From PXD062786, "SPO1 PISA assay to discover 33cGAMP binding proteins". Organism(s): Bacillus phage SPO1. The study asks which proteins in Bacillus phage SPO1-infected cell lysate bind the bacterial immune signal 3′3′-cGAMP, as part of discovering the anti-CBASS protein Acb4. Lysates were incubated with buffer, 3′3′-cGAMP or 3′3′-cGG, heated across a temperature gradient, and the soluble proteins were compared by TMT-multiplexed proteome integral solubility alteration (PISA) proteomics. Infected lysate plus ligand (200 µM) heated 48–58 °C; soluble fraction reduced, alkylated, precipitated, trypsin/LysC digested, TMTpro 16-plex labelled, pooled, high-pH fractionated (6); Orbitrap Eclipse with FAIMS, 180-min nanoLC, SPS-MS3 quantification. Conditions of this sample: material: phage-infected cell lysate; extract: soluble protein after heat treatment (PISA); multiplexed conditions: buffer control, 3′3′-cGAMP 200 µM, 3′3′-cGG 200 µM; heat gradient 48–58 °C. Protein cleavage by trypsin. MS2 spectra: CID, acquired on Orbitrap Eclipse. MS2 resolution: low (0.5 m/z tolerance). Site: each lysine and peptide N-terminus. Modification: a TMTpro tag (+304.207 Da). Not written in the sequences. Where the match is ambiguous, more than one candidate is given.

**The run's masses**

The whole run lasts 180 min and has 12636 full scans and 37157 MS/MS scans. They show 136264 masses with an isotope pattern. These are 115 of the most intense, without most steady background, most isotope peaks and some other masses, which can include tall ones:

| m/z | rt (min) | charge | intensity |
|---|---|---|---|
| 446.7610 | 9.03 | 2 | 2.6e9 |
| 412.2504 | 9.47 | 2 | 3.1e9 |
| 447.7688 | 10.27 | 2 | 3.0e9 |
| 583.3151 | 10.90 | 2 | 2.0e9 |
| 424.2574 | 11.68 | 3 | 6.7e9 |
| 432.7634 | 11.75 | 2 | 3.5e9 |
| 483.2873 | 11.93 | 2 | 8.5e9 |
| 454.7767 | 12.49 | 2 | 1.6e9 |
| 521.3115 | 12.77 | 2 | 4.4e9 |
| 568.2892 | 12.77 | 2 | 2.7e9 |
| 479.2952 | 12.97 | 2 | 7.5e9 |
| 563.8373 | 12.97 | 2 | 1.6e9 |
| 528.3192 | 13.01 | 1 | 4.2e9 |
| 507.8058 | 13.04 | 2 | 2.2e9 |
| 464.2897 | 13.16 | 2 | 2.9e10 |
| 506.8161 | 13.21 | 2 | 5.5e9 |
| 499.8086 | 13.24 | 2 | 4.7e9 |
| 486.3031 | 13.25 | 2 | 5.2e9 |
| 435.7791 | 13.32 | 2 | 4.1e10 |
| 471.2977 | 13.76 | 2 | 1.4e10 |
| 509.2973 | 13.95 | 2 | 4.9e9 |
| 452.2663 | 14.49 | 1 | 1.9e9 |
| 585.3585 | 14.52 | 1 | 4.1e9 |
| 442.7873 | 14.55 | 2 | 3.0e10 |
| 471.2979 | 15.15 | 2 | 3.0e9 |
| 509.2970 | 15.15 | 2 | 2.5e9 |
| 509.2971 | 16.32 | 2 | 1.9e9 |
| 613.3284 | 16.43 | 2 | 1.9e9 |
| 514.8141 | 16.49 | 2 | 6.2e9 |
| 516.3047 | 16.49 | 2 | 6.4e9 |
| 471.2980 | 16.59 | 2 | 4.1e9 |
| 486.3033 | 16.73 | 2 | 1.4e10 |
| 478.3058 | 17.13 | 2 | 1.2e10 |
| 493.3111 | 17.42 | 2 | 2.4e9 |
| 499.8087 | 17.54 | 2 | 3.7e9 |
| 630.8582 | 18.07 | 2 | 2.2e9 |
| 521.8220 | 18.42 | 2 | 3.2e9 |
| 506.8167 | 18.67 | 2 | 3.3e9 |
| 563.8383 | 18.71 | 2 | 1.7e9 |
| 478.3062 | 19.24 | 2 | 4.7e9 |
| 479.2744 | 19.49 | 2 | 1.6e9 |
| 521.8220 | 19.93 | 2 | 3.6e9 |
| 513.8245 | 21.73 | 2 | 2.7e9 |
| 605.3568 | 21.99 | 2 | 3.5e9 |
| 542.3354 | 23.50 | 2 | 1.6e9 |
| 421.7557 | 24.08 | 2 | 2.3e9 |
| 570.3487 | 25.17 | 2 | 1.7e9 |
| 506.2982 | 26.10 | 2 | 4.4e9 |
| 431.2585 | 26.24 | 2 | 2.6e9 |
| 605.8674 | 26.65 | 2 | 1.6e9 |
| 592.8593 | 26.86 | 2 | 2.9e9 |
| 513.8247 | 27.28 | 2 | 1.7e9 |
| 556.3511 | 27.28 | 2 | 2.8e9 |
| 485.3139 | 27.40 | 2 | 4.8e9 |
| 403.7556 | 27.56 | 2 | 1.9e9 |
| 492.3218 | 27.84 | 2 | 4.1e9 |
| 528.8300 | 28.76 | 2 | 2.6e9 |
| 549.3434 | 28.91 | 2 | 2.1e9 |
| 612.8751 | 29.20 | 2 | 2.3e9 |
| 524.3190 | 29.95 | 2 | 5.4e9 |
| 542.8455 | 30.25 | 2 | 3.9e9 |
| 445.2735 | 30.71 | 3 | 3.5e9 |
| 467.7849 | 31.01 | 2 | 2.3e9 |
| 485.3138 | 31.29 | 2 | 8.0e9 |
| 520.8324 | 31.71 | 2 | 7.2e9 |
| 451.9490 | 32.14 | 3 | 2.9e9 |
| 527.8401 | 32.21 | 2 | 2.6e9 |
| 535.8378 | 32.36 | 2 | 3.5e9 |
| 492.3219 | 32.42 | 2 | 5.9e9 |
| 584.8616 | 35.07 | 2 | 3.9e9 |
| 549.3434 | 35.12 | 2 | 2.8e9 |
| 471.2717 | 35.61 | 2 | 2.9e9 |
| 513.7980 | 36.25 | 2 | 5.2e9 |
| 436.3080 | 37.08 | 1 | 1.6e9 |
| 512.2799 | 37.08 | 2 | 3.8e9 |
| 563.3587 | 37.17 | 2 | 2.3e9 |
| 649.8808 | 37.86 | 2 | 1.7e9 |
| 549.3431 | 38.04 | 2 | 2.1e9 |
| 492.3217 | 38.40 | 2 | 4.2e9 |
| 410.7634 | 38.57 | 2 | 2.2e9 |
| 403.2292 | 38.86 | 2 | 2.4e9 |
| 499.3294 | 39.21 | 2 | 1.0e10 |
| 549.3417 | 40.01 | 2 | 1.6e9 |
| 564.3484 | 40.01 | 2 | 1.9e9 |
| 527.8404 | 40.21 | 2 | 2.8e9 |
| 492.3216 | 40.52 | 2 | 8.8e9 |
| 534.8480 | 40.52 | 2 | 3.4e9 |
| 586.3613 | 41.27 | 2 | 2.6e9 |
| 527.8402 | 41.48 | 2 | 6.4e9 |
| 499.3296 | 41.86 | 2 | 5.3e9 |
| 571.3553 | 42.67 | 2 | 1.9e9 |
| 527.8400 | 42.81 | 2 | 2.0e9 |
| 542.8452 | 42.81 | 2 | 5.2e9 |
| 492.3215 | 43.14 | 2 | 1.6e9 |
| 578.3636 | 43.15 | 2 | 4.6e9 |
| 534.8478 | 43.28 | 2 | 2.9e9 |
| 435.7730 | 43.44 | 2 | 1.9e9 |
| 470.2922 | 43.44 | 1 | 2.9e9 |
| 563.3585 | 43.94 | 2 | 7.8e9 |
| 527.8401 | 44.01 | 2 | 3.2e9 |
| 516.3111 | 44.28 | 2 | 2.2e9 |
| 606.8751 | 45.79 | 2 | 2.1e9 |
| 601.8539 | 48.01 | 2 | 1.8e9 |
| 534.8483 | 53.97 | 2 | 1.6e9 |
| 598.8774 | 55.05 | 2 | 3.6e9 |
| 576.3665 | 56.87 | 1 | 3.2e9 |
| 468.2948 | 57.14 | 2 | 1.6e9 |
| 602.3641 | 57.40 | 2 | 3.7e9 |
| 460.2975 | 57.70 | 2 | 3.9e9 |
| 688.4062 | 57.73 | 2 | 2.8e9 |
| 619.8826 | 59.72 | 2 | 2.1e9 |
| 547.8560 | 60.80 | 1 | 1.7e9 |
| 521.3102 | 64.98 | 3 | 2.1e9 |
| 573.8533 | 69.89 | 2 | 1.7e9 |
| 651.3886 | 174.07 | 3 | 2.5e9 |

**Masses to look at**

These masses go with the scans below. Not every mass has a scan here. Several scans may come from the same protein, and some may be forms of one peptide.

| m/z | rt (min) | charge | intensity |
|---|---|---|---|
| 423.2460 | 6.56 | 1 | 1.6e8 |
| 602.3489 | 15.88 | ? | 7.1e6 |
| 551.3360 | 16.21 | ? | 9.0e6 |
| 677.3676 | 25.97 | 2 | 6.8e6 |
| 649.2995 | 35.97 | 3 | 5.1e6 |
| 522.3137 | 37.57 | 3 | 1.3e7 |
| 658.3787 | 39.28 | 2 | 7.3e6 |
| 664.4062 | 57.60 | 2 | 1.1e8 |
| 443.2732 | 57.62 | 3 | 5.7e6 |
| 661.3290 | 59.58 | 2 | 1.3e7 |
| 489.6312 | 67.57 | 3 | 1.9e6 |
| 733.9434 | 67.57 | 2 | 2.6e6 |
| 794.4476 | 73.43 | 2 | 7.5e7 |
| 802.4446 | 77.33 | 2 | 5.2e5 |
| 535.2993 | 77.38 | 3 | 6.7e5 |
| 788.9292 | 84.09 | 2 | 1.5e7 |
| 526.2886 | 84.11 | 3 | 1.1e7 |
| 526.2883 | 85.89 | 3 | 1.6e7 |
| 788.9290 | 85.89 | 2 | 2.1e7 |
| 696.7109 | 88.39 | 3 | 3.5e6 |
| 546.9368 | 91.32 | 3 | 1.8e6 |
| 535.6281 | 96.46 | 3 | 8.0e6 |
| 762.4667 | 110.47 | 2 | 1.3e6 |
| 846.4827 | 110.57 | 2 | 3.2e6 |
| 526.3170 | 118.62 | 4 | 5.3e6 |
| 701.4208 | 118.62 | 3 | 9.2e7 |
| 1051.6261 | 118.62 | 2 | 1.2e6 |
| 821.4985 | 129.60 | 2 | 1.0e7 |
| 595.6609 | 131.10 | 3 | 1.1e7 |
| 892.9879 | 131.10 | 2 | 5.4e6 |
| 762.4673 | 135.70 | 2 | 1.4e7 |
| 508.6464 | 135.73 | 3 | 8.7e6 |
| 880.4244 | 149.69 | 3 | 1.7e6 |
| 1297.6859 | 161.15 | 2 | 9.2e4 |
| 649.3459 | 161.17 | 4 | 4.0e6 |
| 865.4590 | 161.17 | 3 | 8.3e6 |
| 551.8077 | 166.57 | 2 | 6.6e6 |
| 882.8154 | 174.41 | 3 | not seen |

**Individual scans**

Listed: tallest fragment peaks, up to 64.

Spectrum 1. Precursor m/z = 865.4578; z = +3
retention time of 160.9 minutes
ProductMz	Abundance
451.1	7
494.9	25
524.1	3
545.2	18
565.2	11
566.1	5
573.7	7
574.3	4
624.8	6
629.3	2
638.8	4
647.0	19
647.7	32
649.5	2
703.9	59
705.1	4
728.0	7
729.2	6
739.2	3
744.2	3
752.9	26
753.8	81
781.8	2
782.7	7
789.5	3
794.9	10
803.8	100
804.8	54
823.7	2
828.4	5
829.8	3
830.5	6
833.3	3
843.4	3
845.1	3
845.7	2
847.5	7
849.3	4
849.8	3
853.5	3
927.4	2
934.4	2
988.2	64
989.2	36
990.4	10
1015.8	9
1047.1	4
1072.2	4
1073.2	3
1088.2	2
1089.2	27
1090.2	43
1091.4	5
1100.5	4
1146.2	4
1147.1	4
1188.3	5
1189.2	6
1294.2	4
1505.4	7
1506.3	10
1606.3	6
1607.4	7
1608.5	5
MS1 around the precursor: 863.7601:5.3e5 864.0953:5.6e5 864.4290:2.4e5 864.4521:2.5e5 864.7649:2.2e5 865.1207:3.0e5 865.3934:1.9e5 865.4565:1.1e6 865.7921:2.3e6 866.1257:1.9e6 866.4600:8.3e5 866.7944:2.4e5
Candidate peptides:
1. AEEAGVDAVM(+15.99)LVTPYYNK (high, 99%)
Ion assignments:
y1 451.1
y5^2 494.9
y6^2 545.2
y2 565.2
y2 13C 566.1
b9^2 573.7
b10^2 647.7
b11^2 703.9
y3 728.0
b12^2 753.8
b13-H2O^2 794.9
b13^2 803.8
y5 988.2
y5 13C 989.2
b16^2 1015.8
b8 1047.1
y6 1089.2
b9 1146.2
y7 1188.3
b12 1505.4

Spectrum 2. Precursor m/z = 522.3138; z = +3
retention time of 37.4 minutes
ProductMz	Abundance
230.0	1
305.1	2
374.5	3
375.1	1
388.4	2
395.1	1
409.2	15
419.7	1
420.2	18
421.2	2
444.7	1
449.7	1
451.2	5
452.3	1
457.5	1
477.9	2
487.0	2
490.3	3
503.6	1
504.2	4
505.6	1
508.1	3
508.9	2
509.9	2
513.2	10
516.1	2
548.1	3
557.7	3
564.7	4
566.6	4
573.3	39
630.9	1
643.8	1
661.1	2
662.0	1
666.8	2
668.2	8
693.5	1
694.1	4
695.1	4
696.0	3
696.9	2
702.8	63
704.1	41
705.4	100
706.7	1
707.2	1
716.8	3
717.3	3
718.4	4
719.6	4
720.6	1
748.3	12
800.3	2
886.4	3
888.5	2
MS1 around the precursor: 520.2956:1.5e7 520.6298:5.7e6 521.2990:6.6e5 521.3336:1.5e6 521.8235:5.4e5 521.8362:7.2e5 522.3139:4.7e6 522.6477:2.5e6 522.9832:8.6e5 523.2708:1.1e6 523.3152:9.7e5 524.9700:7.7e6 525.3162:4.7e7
Candidate peptides:
1. DQIRPEAK (high, 99%)
Ion assignments:
y4^2 374.5
b4^2 409.2
b1 420.2
b1 13C 421.2
y1 451.2
y1 13C 452.3
y2-H2O 504.2
b6-H2O^2 513.2
b2 548.1
b7^2 557.7
y7^2 573.3
y4 748.3

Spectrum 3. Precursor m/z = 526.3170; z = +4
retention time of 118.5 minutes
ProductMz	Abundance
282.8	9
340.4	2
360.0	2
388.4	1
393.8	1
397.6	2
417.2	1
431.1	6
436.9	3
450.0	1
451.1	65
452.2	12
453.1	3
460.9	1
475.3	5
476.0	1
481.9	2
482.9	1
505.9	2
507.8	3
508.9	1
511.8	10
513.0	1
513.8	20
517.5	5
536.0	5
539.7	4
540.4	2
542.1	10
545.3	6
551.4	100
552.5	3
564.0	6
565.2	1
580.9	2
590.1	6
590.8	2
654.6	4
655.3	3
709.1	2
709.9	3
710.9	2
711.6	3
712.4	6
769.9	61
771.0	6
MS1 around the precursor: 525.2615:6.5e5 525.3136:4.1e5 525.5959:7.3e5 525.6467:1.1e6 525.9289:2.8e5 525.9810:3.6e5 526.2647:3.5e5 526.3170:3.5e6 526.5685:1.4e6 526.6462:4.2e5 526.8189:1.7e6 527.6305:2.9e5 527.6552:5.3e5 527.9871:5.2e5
Candidate peptides:
1. KLDLTEDDIK (high, 98%)
Ion assignments:
y2^2 282.8
y1 451.1
y1 13C 452.2
b7^2 712.4
b8^2 769.9

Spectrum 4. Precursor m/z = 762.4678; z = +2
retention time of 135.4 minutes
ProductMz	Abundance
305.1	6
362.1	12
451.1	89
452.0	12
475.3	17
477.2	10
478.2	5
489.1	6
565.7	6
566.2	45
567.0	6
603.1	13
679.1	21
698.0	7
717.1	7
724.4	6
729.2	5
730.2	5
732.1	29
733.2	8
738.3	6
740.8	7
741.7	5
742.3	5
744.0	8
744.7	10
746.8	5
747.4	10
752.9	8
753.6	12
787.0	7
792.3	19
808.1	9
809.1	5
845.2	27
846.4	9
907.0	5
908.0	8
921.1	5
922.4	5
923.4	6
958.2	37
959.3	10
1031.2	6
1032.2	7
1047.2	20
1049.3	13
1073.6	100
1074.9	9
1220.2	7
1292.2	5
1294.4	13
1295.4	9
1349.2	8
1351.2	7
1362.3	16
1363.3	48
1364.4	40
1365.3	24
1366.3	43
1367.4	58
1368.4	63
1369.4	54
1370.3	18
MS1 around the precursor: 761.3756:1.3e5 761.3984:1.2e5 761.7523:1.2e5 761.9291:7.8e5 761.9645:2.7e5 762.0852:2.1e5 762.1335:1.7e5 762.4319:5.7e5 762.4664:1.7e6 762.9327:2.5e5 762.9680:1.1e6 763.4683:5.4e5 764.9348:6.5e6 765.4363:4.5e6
Candidate peptides:
1. GIQELIDK (high, 99%)
Ion assignments:
b1 362.1
y1 451.1
y1 13C 452.0
b2 475.3
y2 566.2
y2 13C 567.0
b3 603.1
y3 679.1
b4 732.1
b4 13C 733.2
y4 792.3
b5 845.2
b6 958.2
b6 13C 959.3
y6-H2O 1031.2
y6-NH3 1032.2
y6 1049.3
b7 1073.6

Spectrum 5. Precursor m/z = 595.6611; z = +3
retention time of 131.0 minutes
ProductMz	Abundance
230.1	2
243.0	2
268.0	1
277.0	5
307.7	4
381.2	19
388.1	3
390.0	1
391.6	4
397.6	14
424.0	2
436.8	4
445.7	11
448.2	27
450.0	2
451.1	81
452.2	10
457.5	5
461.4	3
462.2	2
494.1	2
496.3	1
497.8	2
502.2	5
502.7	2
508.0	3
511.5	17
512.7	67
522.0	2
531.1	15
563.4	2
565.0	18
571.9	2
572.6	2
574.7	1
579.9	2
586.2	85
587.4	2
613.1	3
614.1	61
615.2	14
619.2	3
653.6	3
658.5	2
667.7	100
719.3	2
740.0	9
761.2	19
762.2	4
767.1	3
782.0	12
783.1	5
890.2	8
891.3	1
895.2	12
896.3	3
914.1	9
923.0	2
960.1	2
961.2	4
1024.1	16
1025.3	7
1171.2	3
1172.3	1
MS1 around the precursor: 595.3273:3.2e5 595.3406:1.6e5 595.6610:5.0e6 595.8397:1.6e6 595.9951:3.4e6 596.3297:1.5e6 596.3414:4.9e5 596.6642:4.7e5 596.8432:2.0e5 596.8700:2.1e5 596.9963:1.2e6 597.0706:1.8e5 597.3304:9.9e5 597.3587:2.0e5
Candidate peptides:
1. QDAYIEFYK (high, 99%)
Ion assignments:
y2^2 307.7
y3^2 381.2
b4^2 391.6
y4^2 445.7
b5^2 448.2
y1 451.1
y1 13C 452.2
y5^2 502.2
b6^2 512.7
b2-NH3 531.1
b7^2 586.2
y2 614.1
y2 13C 615.2
b8^2 667.7
y3 761.2
y3 13C 762.2
b4 782.0
b4 13C 783.1
y4 890.2
y4 13C 891.3
b5 895.2
b5 13C 896.3

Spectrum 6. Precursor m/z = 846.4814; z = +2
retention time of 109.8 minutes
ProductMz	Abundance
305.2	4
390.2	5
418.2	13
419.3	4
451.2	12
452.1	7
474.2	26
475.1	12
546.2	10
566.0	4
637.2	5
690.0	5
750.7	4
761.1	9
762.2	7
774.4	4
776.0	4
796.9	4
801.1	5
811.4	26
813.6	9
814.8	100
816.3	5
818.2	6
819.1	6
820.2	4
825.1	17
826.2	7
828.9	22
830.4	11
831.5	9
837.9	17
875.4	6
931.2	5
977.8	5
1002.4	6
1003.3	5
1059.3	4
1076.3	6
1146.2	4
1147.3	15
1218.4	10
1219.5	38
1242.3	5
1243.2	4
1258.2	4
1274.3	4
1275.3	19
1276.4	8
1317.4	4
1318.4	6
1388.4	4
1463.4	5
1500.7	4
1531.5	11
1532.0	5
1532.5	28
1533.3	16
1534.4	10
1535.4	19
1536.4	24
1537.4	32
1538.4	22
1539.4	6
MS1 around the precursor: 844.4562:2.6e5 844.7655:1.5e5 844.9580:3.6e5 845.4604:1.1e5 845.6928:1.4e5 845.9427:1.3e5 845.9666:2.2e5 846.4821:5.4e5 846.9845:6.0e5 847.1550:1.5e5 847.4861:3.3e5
Candidate peptides:
1. LQSQLQTDVSLR (fairly high, 90%)
Ion assignments:
a1 390.2
b1 418.2
b1 13C 419.3
y4 474.2
b2 546.2
b4 761.1
y7-NH3 801.1
y7 818.2
b6 1002.4
b6 13C 1003.3
b8 1218.4
b9 1317.4
b11-NH3 1500.7

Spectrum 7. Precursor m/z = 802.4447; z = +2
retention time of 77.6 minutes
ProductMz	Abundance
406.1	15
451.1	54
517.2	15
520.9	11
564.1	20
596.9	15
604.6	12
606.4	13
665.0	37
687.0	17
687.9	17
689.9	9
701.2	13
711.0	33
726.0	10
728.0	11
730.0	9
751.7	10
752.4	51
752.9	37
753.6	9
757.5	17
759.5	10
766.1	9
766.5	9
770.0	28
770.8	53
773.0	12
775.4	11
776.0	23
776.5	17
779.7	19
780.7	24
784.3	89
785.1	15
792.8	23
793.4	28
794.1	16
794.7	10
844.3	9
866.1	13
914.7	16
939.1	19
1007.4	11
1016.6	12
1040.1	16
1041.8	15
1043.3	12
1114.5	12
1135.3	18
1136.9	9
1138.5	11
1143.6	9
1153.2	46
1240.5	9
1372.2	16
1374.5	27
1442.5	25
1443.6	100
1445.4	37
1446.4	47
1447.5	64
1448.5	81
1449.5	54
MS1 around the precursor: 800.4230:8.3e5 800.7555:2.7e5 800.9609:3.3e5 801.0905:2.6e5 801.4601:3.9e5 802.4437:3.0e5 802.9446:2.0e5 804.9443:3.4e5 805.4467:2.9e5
Candidate peptides:
1. M(+31.99)ENVETLK (fairly high, 90%)
Ion assignments:
y1 451.1
y2 564.1
b2 596.9
y3 665.0
b3 711.0
parent-H2O^2 793.4
y4 794.1
b5 939.1
y6 1007.4
b6 1040.1
b7-H2O 1135.3
b7 1153.2

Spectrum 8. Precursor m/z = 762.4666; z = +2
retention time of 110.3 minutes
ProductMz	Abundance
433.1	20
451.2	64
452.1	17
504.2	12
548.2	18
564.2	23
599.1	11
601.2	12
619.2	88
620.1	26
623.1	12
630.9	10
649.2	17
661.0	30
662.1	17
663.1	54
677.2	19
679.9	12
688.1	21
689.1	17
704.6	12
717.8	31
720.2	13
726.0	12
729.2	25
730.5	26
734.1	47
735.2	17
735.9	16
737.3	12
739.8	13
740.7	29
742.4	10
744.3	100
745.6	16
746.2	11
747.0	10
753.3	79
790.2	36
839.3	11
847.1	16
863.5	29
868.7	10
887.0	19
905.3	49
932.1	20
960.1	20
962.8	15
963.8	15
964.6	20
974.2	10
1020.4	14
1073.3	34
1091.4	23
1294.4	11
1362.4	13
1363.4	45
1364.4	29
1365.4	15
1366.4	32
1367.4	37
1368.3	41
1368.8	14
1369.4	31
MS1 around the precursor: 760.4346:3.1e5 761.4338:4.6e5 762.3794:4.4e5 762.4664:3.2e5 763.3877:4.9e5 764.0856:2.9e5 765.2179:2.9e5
Candidate peptides:
1. QAN(+0.98)DILLK (high, 99%)
Ion assignments:
b1 or y1-H2O 433.1
y1 451.2
y1 13C 452.1
b2 504.2
y2 564.2
b3 619.2
b3 13C 620.1
y3 677.2
b4 734.1
b4 13C 735.2
parent-H2O^2 753.3
y4 790.2
b5 847.1
y5 905.3
b6 960.1
y6 1020.4
b7 1073.3
y7 1091.4

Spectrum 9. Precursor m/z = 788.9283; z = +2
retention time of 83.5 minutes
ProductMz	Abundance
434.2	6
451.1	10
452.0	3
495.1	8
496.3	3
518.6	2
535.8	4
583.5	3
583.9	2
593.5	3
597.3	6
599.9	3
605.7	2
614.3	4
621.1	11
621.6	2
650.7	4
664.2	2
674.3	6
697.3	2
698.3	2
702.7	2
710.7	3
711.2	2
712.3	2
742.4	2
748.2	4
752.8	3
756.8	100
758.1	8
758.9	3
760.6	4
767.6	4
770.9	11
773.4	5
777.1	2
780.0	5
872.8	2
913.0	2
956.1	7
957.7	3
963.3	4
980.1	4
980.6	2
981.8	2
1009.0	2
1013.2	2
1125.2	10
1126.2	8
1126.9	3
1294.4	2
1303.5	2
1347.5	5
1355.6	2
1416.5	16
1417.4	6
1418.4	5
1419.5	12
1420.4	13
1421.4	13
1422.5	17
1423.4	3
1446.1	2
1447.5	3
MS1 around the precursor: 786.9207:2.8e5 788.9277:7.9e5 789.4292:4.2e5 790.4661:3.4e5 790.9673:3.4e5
Candidate peptides:
1. M(+15.99)PDIGEYK (fairly high, 90%)
Ion assignments:
y1 451.1
y2 614.3
b3 664.2
b4 777.1
b6 963.3
y7 1125.2

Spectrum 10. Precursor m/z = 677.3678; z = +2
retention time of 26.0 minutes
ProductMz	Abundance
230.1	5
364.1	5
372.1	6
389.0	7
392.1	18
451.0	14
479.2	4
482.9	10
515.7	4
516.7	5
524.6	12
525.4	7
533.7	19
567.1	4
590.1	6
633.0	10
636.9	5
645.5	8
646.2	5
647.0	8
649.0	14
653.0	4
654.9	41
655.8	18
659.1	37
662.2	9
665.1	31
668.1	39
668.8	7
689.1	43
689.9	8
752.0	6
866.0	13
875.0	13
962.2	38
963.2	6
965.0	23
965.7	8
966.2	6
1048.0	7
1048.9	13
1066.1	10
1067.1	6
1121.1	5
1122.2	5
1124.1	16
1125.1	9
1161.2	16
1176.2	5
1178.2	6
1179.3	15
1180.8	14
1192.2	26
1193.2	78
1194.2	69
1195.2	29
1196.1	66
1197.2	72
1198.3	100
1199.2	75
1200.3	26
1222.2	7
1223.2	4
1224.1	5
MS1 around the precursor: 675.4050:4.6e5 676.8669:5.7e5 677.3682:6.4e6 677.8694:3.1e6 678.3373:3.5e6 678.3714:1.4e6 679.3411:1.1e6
Candidate peptides:
1. SSGESNVTIR (high, 99%)
Ion assignments:
a1 364.1
y3-NH3 372.1
y3 389.0
b1 392.1
a2 451.0
b2 479.2
b4-H2O 647.0
b4 665.1
parent-H2O^2 668.1
y6 689.1
y6 13C 689.9
b5 752.0
b6 866.0
y8 875.0
y9 962.2
y9 13C 963.2
b7 965.0
b8 1066.1
b8 13C 1067.1
b9 1179.3

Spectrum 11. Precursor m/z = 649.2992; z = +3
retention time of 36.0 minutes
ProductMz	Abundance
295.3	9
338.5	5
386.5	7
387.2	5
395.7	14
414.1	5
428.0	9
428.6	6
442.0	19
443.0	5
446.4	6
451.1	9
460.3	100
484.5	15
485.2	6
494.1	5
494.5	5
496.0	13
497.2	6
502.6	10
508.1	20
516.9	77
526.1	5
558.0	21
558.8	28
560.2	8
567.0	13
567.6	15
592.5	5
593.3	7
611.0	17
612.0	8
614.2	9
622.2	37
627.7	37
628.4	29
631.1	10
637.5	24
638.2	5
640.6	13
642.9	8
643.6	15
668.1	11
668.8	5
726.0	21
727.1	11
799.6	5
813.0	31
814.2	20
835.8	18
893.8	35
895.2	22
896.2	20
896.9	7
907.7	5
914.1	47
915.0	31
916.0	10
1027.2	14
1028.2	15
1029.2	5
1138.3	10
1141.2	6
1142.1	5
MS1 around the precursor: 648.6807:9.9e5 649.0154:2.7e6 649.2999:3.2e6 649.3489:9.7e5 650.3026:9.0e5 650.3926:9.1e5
Candidate peptides:
1. HM(+15.99)SNELTSDDFSSR (high, 99%)
Ion assignments:
b3^2 338.5
b4^2 395.7
a1 414.1
b1 442.0
b1 13C 443.0
b5^2 460.3
y4 496.0
y4 13C 497.2
b6^2 516.9
b7^2 567.0
y5 611.0
y5 13C 612.0
b9^2 668.1
y6 726.0
y6 13C 727.1
b11^2 799.6
y7 813.0
y7 13C 814.2
y8 914.1
y8 13C 915.0
y9 1027.2
y10-H2O 1138.3

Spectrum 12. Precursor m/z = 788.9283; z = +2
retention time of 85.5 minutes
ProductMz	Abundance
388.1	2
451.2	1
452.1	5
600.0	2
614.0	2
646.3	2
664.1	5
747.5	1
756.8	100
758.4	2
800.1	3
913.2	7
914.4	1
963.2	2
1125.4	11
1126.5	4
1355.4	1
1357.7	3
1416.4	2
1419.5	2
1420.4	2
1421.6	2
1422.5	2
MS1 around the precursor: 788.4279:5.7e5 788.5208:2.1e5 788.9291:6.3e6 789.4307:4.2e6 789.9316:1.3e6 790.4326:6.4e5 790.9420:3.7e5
Same precursor as scan 9, but 2 min later. Recurring here: scan 9's b3, b6, y1, y2 and y7.
Candidate peptides:
1. M(+15.99)PDIGEYK (high, 99%)
Ion assignments:
y1 451.2
b1 452.1
y2 614.0
b3 664.1
y4 800.1
y5 913.2
y5 13C 914.4
b6 963.2
y7 1125.4

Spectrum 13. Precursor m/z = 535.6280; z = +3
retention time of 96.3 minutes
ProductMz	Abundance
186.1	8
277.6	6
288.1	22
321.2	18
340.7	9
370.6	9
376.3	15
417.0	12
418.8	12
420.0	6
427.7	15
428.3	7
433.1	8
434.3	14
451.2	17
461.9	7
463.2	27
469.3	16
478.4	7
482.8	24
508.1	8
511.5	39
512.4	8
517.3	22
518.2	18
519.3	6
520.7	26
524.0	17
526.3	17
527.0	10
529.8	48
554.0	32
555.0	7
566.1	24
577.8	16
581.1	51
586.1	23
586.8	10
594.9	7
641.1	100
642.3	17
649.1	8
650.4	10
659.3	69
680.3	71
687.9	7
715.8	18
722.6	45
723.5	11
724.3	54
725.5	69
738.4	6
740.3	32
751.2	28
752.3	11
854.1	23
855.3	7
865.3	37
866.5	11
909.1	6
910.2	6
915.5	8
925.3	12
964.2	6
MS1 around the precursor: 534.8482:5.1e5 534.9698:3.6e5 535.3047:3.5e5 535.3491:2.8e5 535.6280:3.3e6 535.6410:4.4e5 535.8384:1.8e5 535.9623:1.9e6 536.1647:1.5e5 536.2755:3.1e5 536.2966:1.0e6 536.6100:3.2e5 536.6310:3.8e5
Candidate peptides:
1. EFVANVSHELR (high, 99%)
Ion assignments:
y4^2 277.6
y2 288.1
y5^2 321.2
y6^2 370.6
y3 417.0
y7^2 427.7
b5^2 433.1
y8^2 463.2
b6^2 482.8
b7-H2O^2 517.3
b7^2 526.3
parent-H2O^3 529.8
y4 554.0
y4 13C 555.0
b2 581.1
b8^2 594.9
y5 641.1
y5 13C 642.3
b9-H2O^2 650.4
b9^2 659.3
b3 680.3
b10^2 715.8
y6 740.3
b4 751.2
b4 13C 752.3
y7 854.1
b5 865.3
b5 13C 866.5
y8 925.3
b6 964.2

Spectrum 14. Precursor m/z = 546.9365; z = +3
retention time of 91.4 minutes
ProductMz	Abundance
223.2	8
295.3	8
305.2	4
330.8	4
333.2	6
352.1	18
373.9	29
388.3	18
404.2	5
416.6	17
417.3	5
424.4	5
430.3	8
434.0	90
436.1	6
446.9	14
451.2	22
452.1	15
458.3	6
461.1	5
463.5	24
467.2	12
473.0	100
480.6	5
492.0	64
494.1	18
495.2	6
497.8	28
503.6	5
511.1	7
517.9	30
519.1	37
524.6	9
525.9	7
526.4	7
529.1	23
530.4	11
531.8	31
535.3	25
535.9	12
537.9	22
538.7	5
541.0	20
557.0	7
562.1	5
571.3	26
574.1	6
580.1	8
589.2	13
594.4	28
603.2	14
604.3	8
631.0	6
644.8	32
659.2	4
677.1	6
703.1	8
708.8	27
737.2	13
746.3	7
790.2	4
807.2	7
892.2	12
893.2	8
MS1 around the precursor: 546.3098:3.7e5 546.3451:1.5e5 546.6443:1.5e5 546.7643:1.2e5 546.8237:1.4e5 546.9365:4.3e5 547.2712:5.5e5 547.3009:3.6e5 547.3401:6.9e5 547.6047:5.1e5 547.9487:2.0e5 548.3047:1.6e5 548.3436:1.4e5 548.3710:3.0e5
Candidate peptides:
1. FHNETAHFQGF (high, 99%)
Ion assignments:
y2 223.2
b2^2 295.3
y3-H2O 333.2
b3^2 352.1
y7^2 404.2
b5^2 467.2
b9^3 473.0
b10^3 492.0
y9^2 525.9
parent-H2O^3 541.0
b7^2 or b2-H2O 571.3
b2 589.2
y10^2 594.4
b8^2 644.8
b9^2 708.8

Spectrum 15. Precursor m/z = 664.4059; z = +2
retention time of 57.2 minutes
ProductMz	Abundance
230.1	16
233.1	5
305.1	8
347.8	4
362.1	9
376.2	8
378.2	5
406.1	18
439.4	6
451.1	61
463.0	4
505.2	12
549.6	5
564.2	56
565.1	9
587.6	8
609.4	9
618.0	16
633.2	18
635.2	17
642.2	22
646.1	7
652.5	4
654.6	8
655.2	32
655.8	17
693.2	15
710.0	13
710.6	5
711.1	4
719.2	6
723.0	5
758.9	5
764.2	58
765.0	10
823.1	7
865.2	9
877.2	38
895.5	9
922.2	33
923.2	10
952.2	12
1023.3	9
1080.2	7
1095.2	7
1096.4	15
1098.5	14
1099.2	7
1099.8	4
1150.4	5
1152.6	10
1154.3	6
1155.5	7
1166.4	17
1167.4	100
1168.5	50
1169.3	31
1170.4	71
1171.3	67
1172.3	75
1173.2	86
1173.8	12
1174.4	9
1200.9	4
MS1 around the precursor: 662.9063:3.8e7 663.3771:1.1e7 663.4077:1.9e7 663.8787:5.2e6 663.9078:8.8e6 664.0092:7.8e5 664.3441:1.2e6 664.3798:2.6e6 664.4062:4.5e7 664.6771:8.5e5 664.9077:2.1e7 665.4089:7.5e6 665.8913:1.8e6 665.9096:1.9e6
Candidate peptides:
1. TGTAELK (high, 98%)
Ion assignments:
a1 378.2
b1 406.1
y1 451.1
b2 463.0
y2 564.2
y2 13C 565.1
b4 635.2
parent-H2O^2 655.2
y3 693.2
y4 or b5 764.2
y5 865.2
b6 877.2
y6 922.2
y6 13C 923.2

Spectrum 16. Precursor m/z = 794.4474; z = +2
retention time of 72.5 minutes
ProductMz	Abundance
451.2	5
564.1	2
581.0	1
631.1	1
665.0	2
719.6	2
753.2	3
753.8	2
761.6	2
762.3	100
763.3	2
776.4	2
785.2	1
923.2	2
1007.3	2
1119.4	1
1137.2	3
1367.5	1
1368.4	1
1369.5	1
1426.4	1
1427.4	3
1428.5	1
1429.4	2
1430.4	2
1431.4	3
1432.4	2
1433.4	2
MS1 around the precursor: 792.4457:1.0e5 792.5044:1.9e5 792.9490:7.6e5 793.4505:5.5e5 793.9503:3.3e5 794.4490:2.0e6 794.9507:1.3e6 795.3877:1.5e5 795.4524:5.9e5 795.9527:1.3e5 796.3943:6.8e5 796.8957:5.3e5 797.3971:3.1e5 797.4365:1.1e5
Relative to scan 7, the neutral mass is about 15.99 Da lighter. Recurring here: that scan's y1 and y2. Shifted by that mass: that scan's b5 to 923.2, b7 to 1137.2.
Candidate peptides:
1. M(+15.99)ENVETLK (medium, 75%)
2. another sequence or form (very low, 25%)
Ion assignments:
y1 451.2
y2 564.1
b5 923.2
b7 1137.2

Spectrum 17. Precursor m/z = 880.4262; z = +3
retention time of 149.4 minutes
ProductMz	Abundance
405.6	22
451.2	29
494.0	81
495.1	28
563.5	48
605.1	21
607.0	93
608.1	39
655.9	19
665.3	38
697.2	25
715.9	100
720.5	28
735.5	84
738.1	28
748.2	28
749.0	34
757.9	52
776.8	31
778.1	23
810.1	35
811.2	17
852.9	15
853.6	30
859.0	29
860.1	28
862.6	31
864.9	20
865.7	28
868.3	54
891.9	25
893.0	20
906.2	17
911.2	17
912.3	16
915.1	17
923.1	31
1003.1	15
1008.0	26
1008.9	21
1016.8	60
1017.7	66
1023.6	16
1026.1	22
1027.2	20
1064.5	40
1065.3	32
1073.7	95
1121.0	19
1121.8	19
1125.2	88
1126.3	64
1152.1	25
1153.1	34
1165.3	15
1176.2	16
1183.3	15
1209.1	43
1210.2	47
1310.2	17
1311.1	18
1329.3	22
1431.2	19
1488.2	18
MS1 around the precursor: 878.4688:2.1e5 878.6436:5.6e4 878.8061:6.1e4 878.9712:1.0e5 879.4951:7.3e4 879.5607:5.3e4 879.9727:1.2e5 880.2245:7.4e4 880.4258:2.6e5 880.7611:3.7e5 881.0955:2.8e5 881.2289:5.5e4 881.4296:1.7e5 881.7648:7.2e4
Candidate peptides:
1. GTAYITDVGM(+15.99)TGPYDGILGM(+15.99)DR (high, 99%)
Ion assignments:
b5^2 405.6
y4 494.0
y4 13C 495.1
y11^2 605.1
y5 607.0
y5 13C 608.1
y12^2 655.9
b4 697.2
b11^2 715.9
y14^2 757.9
b5 810.1
b5 13C 811.2
y16^2 864.9
y17-H2O^2 906.2
b6 911.2
y17^2 915.1
b17^2 1016.8
b7 1026.1
b18-H2O^2 1064.5
b18^2 1073.7
b8 1125.2
b8 13C 1126.3
y10 1152.1
y11 1209.1
y12 1310.2
b10 1329.3

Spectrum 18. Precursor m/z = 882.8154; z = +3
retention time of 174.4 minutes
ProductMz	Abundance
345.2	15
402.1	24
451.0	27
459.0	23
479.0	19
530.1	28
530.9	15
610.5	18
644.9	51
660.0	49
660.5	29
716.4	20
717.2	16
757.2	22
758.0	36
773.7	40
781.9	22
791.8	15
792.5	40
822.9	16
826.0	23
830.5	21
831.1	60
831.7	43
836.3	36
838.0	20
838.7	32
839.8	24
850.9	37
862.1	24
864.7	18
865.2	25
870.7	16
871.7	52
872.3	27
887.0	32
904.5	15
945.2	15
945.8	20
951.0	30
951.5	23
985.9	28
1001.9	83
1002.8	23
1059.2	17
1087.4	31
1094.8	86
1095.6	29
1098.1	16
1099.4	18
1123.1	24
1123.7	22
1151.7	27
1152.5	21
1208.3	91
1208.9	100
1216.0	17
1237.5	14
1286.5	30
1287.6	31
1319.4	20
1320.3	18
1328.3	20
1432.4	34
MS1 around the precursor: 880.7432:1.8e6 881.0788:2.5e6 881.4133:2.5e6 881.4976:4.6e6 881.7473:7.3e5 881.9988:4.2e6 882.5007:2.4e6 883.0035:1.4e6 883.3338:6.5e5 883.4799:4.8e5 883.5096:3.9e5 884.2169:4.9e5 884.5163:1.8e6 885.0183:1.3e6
Candidate peptides:
1. GTFIIDPDGVIQTVEINAGGIGR (fairly high, 90%)
Ion assignments:
y3 345.2
y4 402.1
y5 459.0
y6 530.1
y8 757.2
b13^2 831.1
b5 836.3
b14-H2O^2 871.7
b15^2 945.8
b6 951.5
b16^2 1001.9
b17^2 1059.2
b18^2 1094.8
b19^2 1123.1
b20^2 1151.7
b21^2 1208.3
b10 1319.4
b10 13C 1320.3

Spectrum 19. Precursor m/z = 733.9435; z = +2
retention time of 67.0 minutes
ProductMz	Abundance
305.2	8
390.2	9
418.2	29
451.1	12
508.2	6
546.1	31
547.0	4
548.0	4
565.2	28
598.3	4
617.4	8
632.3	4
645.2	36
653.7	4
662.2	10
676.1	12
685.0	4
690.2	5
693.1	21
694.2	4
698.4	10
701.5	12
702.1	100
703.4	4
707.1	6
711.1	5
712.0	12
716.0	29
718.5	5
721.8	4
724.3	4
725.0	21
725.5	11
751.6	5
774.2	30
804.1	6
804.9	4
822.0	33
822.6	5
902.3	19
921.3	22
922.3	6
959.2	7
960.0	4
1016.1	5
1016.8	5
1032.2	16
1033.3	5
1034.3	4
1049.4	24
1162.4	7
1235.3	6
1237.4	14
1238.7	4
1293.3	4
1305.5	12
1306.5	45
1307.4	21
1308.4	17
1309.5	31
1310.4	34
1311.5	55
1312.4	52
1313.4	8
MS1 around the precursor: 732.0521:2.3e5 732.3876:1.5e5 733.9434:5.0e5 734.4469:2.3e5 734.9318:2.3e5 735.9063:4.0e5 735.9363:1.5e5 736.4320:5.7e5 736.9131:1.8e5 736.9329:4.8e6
Candidate peptides:
1. LQVEQGGK (high, 99%)
Ion assignments:
a1 390.2
b1 418.2
y1 451.1
y2 508.2
b2 546.1
b2 13C 547.0
y3 565.2
a3 617.4
b3 645.2
y4-NH3 676.1
y4 693.1
y4 13C 694.2
parent-H2O^2 725.0
parent-NH3^2 725.5
b4 774.2
b5 902.3
y6 921.3
y6 13C 922.3
y7 1049.4

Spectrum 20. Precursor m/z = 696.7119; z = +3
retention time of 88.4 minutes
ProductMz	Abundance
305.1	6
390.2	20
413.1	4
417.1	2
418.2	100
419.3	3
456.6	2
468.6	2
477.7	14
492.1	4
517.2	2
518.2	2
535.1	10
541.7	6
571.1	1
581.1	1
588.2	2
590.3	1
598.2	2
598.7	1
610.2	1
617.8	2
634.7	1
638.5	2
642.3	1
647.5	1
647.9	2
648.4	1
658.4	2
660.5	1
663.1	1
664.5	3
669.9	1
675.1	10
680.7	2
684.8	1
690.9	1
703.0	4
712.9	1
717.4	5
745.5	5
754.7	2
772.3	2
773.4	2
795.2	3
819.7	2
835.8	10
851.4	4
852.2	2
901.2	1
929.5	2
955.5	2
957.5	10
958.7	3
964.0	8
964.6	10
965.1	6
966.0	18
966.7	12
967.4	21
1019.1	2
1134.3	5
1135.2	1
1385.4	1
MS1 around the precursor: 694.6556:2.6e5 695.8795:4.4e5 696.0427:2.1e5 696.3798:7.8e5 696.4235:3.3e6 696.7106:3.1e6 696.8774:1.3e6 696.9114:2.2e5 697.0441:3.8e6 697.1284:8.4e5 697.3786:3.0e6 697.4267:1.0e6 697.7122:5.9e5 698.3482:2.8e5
Candidate peptides:
1. LVADSNDDEAFKR (high, 99%)
Ion assignments:
a1 390.2
y4^2 413.1
b1 418.2
b1 13C 419.3
y5^2 477.7
b2 517.2
y6^2 535.1
b5-H2O 772.3
b5-H2O 13C 773.4
y12^2 835.8
b12^2 957.5
b8 1134.3
b8 13C 1135.2

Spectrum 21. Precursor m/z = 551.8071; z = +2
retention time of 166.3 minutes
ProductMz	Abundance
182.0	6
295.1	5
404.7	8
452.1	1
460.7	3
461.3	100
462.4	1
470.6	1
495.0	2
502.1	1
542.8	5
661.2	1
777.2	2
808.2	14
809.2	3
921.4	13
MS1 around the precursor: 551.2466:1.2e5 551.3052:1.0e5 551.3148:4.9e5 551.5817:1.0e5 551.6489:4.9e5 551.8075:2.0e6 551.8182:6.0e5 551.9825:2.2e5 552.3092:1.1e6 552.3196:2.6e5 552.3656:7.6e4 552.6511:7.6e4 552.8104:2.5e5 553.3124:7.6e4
Candidate peptides: none found

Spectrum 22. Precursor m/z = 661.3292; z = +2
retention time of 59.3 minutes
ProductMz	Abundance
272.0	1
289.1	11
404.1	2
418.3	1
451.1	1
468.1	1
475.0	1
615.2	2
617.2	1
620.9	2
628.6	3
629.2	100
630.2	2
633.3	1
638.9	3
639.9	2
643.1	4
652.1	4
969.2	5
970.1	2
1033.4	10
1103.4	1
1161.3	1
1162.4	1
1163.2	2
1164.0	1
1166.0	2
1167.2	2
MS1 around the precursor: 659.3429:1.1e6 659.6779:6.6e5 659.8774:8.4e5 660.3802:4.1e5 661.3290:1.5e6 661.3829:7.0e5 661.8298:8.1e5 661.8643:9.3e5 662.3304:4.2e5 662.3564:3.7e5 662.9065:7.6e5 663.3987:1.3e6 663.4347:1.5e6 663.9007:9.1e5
Candidate peptides:
1. YFVM(+15.99)GDNR (fairly high, 90%)
Ion assignments:
y2 289.1
y3 404.1
parent-H2O^2 652.1
b6 1033.4

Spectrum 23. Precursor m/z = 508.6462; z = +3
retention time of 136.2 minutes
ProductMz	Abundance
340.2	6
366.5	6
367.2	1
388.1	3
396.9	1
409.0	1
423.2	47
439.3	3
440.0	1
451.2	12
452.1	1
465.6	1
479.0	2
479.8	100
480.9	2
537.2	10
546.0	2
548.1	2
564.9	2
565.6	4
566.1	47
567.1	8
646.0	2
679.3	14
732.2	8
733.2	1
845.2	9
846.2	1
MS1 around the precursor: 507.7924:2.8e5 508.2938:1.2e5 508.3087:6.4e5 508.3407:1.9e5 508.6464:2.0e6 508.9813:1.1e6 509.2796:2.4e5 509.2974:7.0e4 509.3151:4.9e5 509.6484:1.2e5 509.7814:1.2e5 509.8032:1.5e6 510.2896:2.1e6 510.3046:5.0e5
The same neutral mass as scan 4, in a different charge state. Recurring here: that scan's b4, b5, y1, y2 and y3.
Candidate peptides:
1. GIQELIDK (high, 98%)
Ion assignments:
y3^2 340.2
b4^2 366.5
b5^2 423.2
y1 451.2
y1 13C 452.1
b6^2 479.8
b7^2 537.2
y2-H2O 548.1
y2 566.1
y2 13C 567.1
y3 679.3
b4 732.2
b4 13C 733.2
b5 845.2
b5 13C 846.2

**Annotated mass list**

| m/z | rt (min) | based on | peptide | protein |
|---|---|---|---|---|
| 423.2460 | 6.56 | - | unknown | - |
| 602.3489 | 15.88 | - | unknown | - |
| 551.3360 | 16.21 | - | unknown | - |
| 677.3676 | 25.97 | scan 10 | SSGESNVTIR | DNA 3'-5' helicase (B6V2U6) |
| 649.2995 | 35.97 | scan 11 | HM(+15.99)SNELTSDDFSSR | DNA 3'-5' helicase (B6V2U6) |
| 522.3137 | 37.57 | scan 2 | DQIRPEAK | - |
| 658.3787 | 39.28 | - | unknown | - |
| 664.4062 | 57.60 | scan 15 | TGTAELK | - |
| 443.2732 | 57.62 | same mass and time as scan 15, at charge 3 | TGTAELK | - |
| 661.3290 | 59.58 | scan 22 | YFVM(+15.99)GDNR | - |
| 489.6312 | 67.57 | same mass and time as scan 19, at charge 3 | LQVEQGGK | DNA 3'-5' helicase (B6V2U6) |
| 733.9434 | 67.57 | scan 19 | LQVEQGGK | DNA 3'-5' helicase (B6V2U6) |
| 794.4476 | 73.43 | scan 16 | M(+15.99)ENVETLK (uncertain) | DNA 3'-5' helicase (B6V2U6), if the peptide is right |
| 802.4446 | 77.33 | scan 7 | M(+31.99)ENVETLK | DNA 3'-5' helicase (B6V2U6) |
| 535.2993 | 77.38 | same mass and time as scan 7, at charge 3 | M(+31.99)ENVETLK | DNA 3'-5' helicase (B6V2U6) |
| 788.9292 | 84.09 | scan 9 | M(+15.99)PDIGEYK | - |
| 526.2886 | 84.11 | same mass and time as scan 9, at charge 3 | M(+15.99)PDIGEYK | - |
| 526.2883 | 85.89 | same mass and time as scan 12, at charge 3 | M(+15.99)PDIGEYK | - |
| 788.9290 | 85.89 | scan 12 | M(+15.99)PDIGEYK | - |
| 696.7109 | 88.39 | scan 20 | LVADSNDDEAFKR | DNA 3'-5' helicase (B6V2U6) |
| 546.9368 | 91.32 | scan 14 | FHNETAHFQGF | - |
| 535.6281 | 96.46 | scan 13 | EFVANVSHELR | - |
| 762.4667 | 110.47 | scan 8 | QAN(+0.98)DILLK | - |
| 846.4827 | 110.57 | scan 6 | LQSQLQTDVSLR | - |
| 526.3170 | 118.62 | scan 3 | KLDLTEDDIK | - |
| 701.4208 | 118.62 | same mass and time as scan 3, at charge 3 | KLDLTEDDIK | - |
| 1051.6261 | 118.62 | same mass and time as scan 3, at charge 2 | KLDLTEDDIK | - |
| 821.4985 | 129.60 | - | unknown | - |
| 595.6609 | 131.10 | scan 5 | QDAYIEFYK | DNA 3'-5' helicase (B6V2U6) |
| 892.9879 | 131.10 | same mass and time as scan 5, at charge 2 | QDAYIEFYK | DNA 3'-5' helicase (B6V2U6) |
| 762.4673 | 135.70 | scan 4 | GIQELIDK | - |
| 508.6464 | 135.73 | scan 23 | GIQELIDK | - |
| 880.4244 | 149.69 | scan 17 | GTAYITDVGM(+15.99)TGPYDGILGM(+15.99)DR | - |
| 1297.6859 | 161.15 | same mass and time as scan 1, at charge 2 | AEEAGVDAVM(+15.99)LVTPYYNK | - |
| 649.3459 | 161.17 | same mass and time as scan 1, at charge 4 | AEEAGVDAVM(+15.99)LVTPYYNK | - |
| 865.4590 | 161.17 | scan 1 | AEEAGVDAVM(+15.99)LVTPYYNK | - |
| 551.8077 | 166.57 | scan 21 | unknown | - |
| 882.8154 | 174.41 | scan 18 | GTFIIDPDGVIQTVEINAGGIGR | - |

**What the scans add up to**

- Scans 5, 7, 10, 11, 19 and 20: 6 peptides of DNA 3'-5' helicase (34.33, B6V2U6). These scans cover residues 207-215, 400-409, 655-662, 714-726 and 810-831 of its 978 residues. Scan 16 may belong here too.